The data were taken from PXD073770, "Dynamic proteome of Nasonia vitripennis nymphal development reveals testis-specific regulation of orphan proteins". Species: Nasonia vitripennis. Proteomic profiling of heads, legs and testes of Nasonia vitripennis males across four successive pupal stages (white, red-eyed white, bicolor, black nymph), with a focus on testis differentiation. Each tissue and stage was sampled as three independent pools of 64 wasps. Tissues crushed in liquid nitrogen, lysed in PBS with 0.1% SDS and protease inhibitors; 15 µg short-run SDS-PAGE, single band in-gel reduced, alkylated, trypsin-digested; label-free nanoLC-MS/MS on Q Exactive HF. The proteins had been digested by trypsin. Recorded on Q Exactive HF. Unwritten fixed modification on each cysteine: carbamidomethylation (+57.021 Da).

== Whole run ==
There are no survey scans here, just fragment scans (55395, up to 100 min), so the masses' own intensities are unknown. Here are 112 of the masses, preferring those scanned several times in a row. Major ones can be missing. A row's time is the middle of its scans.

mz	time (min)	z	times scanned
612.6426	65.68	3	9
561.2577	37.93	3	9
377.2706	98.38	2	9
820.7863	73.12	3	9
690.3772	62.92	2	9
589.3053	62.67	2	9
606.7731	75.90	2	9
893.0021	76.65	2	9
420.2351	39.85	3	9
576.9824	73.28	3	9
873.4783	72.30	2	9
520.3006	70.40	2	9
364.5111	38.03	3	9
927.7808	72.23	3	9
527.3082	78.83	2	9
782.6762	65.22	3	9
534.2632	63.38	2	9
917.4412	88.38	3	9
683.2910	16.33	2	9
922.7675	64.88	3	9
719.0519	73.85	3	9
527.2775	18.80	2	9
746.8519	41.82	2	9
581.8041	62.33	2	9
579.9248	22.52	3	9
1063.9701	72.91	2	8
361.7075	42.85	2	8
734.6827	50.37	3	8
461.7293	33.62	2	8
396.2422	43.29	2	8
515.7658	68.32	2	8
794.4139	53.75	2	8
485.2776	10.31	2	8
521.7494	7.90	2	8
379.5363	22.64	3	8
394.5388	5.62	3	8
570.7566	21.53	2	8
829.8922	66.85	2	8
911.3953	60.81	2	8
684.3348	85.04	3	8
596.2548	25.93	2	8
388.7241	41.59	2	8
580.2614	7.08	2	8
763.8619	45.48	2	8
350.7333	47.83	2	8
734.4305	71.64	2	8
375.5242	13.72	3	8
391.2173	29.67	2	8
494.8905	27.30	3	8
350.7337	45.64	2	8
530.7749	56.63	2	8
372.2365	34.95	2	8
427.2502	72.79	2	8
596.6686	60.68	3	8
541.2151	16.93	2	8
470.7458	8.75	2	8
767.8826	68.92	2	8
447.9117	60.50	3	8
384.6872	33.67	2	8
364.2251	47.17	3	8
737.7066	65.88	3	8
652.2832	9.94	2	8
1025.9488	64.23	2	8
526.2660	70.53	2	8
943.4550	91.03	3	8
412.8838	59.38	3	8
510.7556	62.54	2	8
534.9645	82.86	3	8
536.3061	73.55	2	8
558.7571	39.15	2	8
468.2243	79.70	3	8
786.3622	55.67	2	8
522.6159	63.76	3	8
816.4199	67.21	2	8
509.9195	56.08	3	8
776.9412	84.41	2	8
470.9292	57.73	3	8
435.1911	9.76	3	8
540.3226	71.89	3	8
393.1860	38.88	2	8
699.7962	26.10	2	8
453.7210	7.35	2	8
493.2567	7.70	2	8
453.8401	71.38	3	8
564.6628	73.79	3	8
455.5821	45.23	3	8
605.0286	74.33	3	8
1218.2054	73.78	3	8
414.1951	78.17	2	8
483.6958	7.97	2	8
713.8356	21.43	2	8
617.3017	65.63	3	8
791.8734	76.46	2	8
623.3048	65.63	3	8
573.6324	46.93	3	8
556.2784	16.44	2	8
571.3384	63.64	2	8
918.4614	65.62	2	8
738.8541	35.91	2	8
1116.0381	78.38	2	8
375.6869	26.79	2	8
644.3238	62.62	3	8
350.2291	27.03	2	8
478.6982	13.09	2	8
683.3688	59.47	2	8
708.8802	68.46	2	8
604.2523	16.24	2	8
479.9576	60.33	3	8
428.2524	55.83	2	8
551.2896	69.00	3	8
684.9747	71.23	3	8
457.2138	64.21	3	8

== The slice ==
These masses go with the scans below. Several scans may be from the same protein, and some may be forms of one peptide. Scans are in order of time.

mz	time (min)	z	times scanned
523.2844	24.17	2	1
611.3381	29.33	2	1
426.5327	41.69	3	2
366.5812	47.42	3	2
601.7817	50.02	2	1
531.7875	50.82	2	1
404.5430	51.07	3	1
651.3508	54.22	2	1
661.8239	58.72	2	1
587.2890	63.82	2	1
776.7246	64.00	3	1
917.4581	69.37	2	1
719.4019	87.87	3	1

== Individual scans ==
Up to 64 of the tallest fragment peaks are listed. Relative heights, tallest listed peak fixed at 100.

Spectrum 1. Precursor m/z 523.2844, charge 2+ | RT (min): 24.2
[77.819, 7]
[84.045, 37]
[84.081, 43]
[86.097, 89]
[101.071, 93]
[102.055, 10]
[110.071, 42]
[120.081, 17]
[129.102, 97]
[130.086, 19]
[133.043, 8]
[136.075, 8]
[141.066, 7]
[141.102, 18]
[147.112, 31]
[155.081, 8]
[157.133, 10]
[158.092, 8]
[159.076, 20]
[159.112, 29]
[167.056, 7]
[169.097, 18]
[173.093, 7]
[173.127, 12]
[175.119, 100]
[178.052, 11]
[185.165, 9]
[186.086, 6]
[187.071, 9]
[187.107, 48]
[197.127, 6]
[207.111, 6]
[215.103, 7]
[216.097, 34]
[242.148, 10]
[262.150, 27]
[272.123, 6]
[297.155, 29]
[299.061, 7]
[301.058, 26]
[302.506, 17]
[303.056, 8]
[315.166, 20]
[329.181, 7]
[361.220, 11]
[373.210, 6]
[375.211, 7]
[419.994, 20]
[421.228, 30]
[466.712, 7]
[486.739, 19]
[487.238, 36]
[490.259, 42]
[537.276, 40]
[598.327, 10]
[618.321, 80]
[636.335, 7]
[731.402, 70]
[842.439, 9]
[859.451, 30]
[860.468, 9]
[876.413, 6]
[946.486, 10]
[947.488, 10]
Ion assignments:
imm E-H2O	84.045
imm L/I	86.097
imm Q	101.071
imm E	102.055
y1-NH3	158.092
a2	159.112
b2-H2O	169.097
y1	175.119
b2	187.107
internal SQ	216.097
internal QL	242.148
y2	262.150
b3-H2O	297.155
b3	315.166
internal SQL	329.181
y3	361.220
y7-H2O²⁺	421.228
y4	490.259
y5	618.321
y6	731.402
y7-NH3	842.439
y7	859.451
y8	946.486
y8 iso1	947.488
Match: VSQLQEVSR
Confidence: very strong
Not ruled out: nothing close

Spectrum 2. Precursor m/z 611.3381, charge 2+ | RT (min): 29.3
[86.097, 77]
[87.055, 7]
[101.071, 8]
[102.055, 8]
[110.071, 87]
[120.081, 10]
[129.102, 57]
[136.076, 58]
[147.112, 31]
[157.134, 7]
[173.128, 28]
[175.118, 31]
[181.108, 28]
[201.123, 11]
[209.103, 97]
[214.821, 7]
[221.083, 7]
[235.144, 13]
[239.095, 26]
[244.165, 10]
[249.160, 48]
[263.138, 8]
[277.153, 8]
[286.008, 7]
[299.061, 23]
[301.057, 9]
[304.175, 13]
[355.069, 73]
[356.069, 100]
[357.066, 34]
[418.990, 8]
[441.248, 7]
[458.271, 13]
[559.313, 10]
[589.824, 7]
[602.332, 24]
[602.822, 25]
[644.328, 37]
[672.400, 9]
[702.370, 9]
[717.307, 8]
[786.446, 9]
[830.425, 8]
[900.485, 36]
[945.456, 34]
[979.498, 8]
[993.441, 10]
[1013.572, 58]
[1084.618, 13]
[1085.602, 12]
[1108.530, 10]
Ion assignments:
imm L/I	86.097
imm N	87.055
imm H	110.071
y1	175.118
a2	181.108
b2	209.103
b3-H2O	304.175
y4-NH3	441.248
y4	458.271
y5	559.313
parent-H2O²⁺	602.332
parent-NH3²⁺	602.822
y6	672.400
y7	786.446
y8	900.485
y9	1013.572
y10	1084.618
Match: HALNNLTPSVR
Confidence: very strong
Not ruled out: nothing close

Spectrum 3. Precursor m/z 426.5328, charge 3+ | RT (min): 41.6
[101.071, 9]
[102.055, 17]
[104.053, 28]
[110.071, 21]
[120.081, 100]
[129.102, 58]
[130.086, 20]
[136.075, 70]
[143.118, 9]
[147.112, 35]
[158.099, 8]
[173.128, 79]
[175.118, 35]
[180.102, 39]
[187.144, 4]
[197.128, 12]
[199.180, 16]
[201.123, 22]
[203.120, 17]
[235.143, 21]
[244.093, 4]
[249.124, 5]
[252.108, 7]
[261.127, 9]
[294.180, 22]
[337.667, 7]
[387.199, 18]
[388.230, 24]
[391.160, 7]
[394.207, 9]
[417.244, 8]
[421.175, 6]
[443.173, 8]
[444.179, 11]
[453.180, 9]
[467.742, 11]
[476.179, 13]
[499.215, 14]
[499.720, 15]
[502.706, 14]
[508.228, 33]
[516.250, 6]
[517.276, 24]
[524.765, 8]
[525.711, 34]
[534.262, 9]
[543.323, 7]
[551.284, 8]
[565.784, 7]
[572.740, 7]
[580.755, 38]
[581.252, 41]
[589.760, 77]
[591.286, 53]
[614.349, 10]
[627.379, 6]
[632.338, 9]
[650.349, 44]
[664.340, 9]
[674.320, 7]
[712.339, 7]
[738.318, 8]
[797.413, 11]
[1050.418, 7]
Ion assignments: none made
Match: unknown

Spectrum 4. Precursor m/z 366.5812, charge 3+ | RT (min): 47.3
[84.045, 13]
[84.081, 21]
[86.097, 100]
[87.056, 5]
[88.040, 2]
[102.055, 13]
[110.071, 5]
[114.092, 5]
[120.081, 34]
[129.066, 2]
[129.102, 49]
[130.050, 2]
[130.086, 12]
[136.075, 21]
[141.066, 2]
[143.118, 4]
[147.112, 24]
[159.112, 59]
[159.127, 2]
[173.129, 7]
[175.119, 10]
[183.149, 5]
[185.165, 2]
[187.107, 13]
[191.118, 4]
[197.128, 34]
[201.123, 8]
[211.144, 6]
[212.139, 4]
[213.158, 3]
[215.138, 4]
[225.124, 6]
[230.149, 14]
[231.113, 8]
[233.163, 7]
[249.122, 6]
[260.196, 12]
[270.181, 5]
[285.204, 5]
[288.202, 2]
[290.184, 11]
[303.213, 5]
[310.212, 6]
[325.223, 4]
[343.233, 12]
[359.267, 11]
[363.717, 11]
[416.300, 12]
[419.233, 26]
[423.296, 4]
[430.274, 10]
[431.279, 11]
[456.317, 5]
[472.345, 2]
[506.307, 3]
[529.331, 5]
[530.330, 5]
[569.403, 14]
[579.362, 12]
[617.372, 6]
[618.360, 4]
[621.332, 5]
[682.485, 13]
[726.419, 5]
Ion assignments:
imm K-NH3	84.081
imm L/I	86.097
y1-H2O	129.102
y1-NH3	130.086
y1	147.112
a2	159.112
b2	187.107
y2	260.196
y5²⁺	285.204
internal PIV	310.212
internal TKL-H2O	325.223
internal TKL	343.233
y3	359.267
internal LPIV	423.296
y8²⁺	456.317
y4	472.345
b5	529.331
y5	569.403
y6	682.485
Match: SVTKLPIVLK
Confidence: very strong
Not ruled out: nothing close

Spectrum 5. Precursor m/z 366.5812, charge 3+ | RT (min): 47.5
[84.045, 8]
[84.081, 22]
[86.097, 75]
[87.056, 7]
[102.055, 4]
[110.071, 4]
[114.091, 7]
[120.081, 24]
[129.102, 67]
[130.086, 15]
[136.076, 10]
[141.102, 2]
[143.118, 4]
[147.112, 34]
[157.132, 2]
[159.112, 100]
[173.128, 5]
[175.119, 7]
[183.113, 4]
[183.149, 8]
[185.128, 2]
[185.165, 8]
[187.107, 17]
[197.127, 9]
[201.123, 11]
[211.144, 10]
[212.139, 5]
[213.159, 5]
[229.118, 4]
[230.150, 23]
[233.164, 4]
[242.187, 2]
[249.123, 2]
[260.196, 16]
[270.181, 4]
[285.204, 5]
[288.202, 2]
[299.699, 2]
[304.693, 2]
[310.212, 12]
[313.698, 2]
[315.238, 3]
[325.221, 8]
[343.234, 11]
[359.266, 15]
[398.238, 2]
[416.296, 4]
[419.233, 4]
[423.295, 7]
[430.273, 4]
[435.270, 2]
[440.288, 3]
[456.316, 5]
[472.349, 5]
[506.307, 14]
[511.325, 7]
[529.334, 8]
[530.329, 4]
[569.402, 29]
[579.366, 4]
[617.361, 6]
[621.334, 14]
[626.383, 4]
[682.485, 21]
Same precursor as scan 4 and at about the same time. The peaks in common include scan 4's y1, y2, y3, y4, y5, y5²⁺, y6 and y8²⁺.
Ion assignments:
imm K-NH3	84.081
imm L/I	86.097
y1-H2O	129.102
y1-NH3	130.086
y1	147.112
a2	159.112
internal VT-CO	173.128
internal VT-H2O	183.113
internal LP-CO	183.149
internal IV-CO	185.165
b2	187.107
internal VT	201.123
internal LP	211.144
internal TK-H2O	212.139
internal IV	213.159
internal TK	230.150
y2-H2O	242.187
y2	260.196
y5²⁺	285.204
b6-H2O²⁺	304.693
internal PIV	310.212
b6²⁺	313.698
internal TKL-H2O	325.221
internal TKL	343.234
y3	359.266
b4-H2O	398.238
internal LPIV	423.295
internal TKLP	440.288
y8²⁺	456.316
y4	472.349
b5-H2O	511.325
b5	529.334
y5	569.402
b6	626.383
y6	682.485
Match: SVTKLPIVLK
Confidence: very strong
Not ruled out: nothing close

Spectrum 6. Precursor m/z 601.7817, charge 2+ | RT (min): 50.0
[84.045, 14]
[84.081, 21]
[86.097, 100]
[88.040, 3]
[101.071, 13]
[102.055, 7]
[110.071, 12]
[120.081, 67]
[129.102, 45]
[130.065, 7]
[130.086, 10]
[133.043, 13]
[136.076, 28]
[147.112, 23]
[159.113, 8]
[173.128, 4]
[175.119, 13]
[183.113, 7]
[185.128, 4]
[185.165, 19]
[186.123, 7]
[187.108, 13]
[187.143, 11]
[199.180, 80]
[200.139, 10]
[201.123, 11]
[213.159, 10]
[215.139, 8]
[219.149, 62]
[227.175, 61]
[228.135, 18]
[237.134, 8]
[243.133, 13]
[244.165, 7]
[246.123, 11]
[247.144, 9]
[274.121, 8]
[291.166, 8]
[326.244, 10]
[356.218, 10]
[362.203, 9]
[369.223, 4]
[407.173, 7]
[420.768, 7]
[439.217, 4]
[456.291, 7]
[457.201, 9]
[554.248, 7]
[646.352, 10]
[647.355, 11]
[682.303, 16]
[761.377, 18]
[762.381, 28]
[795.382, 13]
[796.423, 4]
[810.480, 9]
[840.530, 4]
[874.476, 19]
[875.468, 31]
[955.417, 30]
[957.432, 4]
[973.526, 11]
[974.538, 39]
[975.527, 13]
Ion assignments:
imm E-H2O	84.045
imm K-NH3	84.081
imm L/I	86.097
imm D	88.040
imm Q	101.071
imm E	102.055
imm F	120.081
y1-H2O	129.102
y1-NH3	130.086
imm C(cam)	133.043
imm Y	136.076
y1	147.112
a2	219.149
b2	247.144
b3	407.173
y3	439.217
y4	554.248
y5	682.303
y6	795.382
y7	955.417
Match: FVCIQDYEK via the M+1 peak
Confidence: strong
Not ruled out: nothing close

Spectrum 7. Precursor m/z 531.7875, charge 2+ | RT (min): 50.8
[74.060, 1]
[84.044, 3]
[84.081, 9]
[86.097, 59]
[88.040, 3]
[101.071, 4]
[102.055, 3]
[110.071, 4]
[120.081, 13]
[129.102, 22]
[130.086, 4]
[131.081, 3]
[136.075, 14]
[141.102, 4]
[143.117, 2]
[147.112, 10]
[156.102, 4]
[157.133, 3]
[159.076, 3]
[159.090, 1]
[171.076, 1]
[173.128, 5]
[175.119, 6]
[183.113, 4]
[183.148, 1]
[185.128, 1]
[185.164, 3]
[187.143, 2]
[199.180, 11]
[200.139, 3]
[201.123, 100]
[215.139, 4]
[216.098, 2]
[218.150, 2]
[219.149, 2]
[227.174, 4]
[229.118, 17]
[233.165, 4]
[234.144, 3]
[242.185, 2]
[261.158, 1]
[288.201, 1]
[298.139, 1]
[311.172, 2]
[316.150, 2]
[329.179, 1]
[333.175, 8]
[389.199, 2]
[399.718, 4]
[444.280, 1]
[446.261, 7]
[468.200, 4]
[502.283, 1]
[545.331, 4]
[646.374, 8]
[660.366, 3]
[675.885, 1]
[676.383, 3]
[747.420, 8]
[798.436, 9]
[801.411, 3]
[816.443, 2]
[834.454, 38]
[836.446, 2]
Ion assignments:
imm T	74.060
imm E-H2O	84.044
imm K-NH3	84.081
imm L/I	86.097
a1	88.040
imm E	102.055
y1-H2O	129.102
y1-NH3	130.086
y1	147.112
a2	201.123
b2	229.118
b3-H2O	298.139
b3	316.150
y3	333.175
internal STTV	389.199
y4	446.261
y5	545.331
y6	646.374
y7	747.420
y8-H2O	816.443
y8	834.454
Match: DISTTVLGEK
Confidence: very strong
Not ruled out: nothing close

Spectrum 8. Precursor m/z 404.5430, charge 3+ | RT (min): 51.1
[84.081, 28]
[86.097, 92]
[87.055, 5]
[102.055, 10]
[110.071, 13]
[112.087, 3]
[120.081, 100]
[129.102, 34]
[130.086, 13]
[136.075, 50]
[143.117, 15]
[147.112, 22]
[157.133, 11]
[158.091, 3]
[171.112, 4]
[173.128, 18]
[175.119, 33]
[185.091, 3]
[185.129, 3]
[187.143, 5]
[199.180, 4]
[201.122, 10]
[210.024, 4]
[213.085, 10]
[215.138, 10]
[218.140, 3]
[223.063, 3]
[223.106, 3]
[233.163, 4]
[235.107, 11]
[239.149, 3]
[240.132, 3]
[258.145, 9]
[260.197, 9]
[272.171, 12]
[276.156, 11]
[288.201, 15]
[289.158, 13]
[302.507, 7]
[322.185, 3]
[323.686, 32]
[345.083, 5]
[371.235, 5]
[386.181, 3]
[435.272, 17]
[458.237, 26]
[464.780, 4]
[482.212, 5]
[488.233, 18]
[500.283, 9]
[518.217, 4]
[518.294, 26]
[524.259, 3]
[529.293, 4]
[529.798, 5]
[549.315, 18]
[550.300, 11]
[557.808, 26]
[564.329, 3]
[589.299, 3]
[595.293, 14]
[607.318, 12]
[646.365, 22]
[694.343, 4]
Ion assignments:
imm L/I	86.097
imm R-NH3	112.087
b2-NH3²⁺	120.081
y1-NH3	158.091
y1	175.119
y3²⁺	218.140
b2-NH3	239.149
y2	288.201
y3	435.272
b4	458.237
y4	550.300
y5	607.318
Match: VRSDFGDFIR
Confidence: very strong
Not ruled out: nothing close

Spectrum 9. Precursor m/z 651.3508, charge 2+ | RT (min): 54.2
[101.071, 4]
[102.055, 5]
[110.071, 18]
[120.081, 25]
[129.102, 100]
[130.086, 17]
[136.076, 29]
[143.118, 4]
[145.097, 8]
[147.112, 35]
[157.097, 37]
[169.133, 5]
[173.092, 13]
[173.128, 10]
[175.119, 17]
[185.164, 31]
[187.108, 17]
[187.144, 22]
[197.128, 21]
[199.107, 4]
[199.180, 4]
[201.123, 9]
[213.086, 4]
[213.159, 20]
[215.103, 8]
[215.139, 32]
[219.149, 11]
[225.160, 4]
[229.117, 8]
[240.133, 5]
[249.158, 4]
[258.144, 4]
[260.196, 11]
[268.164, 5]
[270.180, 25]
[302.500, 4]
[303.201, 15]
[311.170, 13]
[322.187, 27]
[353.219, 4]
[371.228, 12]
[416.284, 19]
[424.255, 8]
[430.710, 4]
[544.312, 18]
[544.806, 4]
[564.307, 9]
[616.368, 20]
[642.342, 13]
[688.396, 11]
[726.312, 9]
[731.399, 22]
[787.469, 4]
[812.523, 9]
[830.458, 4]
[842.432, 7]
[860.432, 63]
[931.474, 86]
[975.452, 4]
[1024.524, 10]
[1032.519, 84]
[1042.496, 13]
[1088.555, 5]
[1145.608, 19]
Ion assignments:
imm E	102.055
a2	129.102
y1-NH3	130.086
internal TA-CO	145.097
y1	147.112
b2	157.097
internal TA	173.092
internal VL-CO	185.164
internal LT-CO	187.144
internal LT-H2O	197.128
internal VL	213.159
internal LT	215.139
b3	270.180
y3	303.201
b4-H2O	353.219
b4	371.228
y4	416.284
b5-H2O	424.255
y11-H2O²⁺	564.307
y6	616.368
parent-H2O²⁺	642.342
y7	731.399
y8-H2O	842.432
y8	860.432
y9	931.474
y10	1032.519
y11	1145.608
Match: GVLTAEDAELGVK
Confidence: very strong
Not ruled out: nothing close

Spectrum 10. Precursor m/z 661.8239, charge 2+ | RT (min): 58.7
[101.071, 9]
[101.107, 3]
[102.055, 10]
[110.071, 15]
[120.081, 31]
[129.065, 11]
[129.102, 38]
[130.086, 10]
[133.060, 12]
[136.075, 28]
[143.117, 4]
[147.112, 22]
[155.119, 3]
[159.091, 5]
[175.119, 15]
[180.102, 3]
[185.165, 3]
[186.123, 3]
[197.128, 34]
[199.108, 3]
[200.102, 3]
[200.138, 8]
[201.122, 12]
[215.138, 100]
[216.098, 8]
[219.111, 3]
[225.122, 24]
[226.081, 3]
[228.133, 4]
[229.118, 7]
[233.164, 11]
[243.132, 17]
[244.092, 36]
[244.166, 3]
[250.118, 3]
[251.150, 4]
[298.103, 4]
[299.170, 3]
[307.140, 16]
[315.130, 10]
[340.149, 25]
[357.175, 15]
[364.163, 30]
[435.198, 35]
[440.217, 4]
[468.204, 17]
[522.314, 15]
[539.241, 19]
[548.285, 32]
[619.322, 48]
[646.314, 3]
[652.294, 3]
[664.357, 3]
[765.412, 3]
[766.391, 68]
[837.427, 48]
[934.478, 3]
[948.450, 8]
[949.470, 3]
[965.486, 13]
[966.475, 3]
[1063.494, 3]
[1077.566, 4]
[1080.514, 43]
Ion assignments:
imm Q	101.071
imm K	101.107
a1	102.055
imm F	120.081
internal AG	129.065
y1-H2O	129.102
y1-NH3	130.086
y1	147.112
internal QA	200.102
internal ID-CO	201.122
a2	215.138
internal DQ-CO	216.098
internal AF	219.111
b2-H2O	225.122
internal ID	229.118
b2	243.132
internal DQ	244.092
y2	307.140
internal DQA	315.130
b3-H2O	340.149
internal IDQ	357.175
y3	364.163
y4	435.198
b4-H2O	468.204
b5-H2O	539.241
y5	548.285
y6	619.322
y7	766.391
y8	837.427
y9-NH3	948.450
y9	965.486
y10-NH3	1063.494
y10	1080.514
Match: EIDQAFALAGCK
Confidence: very strong
Not ruled out: nothing close

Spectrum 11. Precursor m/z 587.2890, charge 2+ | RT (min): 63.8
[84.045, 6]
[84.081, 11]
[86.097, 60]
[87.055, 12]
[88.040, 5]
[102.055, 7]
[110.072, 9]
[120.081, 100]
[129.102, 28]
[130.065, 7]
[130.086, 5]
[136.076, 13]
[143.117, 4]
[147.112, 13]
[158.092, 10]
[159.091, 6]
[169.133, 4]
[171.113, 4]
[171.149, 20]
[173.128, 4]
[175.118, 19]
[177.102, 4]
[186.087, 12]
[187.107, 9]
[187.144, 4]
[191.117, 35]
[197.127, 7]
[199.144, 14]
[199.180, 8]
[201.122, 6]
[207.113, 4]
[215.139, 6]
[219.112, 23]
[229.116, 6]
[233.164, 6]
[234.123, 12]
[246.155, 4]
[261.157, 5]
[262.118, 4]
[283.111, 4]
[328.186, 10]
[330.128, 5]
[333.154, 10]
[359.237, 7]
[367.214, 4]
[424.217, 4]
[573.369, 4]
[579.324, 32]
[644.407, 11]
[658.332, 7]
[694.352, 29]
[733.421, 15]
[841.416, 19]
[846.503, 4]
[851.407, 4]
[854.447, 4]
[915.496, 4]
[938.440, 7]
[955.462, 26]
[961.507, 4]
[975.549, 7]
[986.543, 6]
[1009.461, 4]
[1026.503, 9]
Ion assignments:
imm L/I	86.097
imm N	87.055
imm D	88.040
imm F	120.081
imm Y	136.076
y1-NH3	158.092
y1	175.118
internal AN	186.087
a2	191.117
b2	219.112
internal NF-CO	234.123
y2	246.155
internal NF	262.118
b3	333.154
y3	359.237
y5	579.324
y6	694.352
y7	841.416
y8-NH3	938.440
y8	955.462
y9-NH3	1009.461
y9	1026.503
Match: FANFDGYLAR
Confidence: very strong
Not ruled out: nothing close

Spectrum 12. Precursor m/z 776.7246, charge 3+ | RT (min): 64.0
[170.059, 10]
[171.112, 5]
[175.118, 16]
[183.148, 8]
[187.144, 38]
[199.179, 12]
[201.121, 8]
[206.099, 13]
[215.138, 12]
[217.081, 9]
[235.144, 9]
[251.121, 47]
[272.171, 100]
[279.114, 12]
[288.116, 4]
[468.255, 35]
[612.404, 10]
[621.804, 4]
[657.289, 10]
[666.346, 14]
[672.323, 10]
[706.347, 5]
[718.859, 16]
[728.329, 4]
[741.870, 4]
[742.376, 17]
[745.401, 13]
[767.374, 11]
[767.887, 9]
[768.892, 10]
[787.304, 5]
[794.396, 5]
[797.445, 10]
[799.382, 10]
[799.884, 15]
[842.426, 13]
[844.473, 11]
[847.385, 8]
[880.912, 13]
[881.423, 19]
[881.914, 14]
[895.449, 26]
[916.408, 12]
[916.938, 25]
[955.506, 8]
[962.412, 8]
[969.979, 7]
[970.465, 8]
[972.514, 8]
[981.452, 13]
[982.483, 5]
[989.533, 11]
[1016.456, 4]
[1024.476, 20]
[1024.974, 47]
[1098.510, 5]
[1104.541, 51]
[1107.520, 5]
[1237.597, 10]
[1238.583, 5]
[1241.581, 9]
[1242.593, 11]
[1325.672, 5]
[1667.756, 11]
Ion assignments:
b2	171.112
y6	666.346
b15²⁺	767.887
y7	794.396
b8	797.445
y8	895.449
y12	1237.597
Match: AVGNKVEVFM(ox)DGGITQGTDVFK
Confidence: strong
Not ruled out: nothing close

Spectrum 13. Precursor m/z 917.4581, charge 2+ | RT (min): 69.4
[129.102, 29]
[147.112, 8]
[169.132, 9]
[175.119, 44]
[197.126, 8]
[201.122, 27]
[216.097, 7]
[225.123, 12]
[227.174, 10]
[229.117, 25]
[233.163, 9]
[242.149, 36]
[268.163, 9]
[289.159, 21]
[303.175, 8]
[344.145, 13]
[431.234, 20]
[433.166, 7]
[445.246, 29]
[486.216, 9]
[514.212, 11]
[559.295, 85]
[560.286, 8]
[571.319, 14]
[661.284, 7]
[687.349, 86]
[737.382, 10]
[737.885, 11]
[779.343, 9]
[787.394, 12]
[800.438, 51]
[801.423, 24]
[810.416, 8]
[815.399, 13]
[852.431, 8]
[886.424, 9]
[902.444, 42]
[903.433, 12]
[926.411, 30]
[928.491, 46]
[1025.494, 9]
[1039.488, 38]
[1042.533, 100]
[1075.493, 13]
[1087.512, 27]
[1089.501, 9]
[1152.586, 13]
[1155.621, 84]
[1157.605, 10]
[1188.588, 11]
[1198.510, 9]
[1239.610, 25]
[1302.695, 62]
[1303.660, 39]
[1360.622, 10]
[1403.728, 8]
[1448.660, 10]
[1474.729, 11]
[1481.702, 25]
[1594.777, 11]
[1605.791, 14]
Ion assignments:
y1	175.119
a2	201.122
b2	229.117
internal QL	242.149
y2	289.159
b3	344.145
y4	445.246
b5-H2O	514.212
y5	559.295
b6-H2O	661.284
y6	687.349
y13-NH3²⁺	737.382
y13-NH3²⁺ iso1	737.885
y7	800.438
y8	928.491
y9-NH3	1025.494
y9	1042.533
y10	1155.621
y11	1302.695
y12	1403.728
y14	1605.791
Match: VEDSTFLNQLQNGVNR
Confidence: very strong
Not ruled out: nothing close

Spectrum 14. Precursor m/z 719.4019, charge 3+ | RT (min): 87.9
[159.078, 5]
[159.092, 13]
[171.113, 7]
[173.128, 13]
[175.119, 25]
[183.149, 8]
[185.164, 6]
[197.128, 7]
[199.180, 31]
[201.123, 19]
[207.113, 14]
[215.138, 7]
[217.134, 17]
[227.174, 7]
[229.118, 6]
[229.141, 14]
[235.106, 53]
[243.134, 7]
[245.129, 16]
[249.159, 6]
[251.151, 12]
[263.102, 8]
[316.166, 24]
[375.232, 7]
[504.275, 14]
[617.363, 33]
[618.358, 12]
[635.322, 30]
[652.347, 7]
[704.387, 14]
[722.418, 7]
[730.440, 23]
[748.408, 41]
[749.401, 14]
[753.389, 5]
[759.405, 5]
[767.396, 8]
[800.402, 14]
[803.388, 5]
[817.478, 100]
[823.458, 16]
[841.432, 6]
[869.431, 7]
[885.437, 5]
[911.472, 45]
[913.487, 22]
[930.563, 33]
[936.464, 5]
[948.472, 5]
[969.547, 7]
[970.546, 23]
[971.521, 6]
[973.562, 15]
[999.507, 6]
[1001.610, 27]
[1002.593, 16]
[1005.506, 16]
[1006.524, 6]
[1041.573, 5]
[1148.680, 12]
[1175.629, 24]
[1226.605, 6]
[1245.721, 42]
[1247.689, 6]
Ion assignments:
internal IS-CO	173.128
y1	175.119
internal LL-CO	199.180
internal IS	201.123
internal IE-CO	215.138
internal PF-CO	217.134
internal LL	227.174
internal IE	243.134
internal PF	245.129
internal PFA	316.166
y3	375.232
y4	504.275
y5	617.363
b6	635.322
y6	730.440
b7	748.408
y7	817.478
b8	911.472
y8	930.563
y9	1001.610
y10	1148.680
y11	1245.721
Match: AHQANLLYPFAISLIESIR
Confidence: very strong
Not ruled out: nothing close

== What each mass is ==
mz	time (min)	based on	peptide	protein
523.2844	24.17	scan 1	VSQLQEVSR	Dynein heavy chain, cytoplasmic (A0A7M7QMQ3)
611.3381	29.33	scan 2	HALNNLTPSVR	(S)-2-hydroxy-acid oxidase (A0A7M7G541)
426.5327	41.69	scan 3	unknown	-
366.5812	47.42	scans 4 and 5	SVTKLPIVLK	(S)-2-hydroxy-acid oxidase (A0A7M7G541)
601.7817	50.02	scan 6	FVCIQDYEK via the M+1 peak	(S)-2-hydroxy-acid oxidase (A0A7M7G541)
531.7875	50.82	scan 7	DISTTVLGEK	(S)-2-hydroxy-acid oxidase (A0A7M7G541)
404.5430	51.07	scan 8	VRSDFGDFIR	Dynein heavy chain, cytoplasmic (A0A7M7QMQ3)
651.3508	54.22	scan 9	GVLTAEDAELGVK	(S)-2-hydroxy-acid oxidase (A0A7M7G541)
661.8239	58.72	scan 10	EIDQAFALAGCK	(S)-2-hydroxy-acid oxidase (A0A7M7G541)
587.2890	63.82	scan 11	FANFDGYLAR	(S)-2-hydroxy-acid oxidase (A0A7M7G541)
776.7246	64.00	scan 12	AVGNKVEVFM(ox)DGGITQGTDVFK	(S)-2-hydroxy-acid oxidase (A0A7M7G541)
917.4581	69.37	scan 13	VEDSTFLNQLQNGVNR	Dynein heavy chain, cytoplasmic (A0A7M7QMQ3)
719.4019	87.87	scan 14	AHQANLLYPFAISLIESIR	Dynein heavy chain, cytoplasmic (A0A7M7QMQ3)

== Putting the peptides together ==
- Scans 1, 8, 13 and 14: 4 peptides of Dynein heavy chain, cytoplasmic (A0A7M7QMQ3). These scans cover residues 244-259, 772-790, 2505-2514 and 4487-4495 of its 4650 residues.
- Scans 2, 4, 5, 6, 7, 9, 10, 11 and 12: 8 peptides of (S)-2-hydroxy-acid oxidase (100120888, A0A7M7G541). These scans cover residues 4-23, 60-69, 182-191, 224-246, 278-299 and 336-347 of its 366 residues.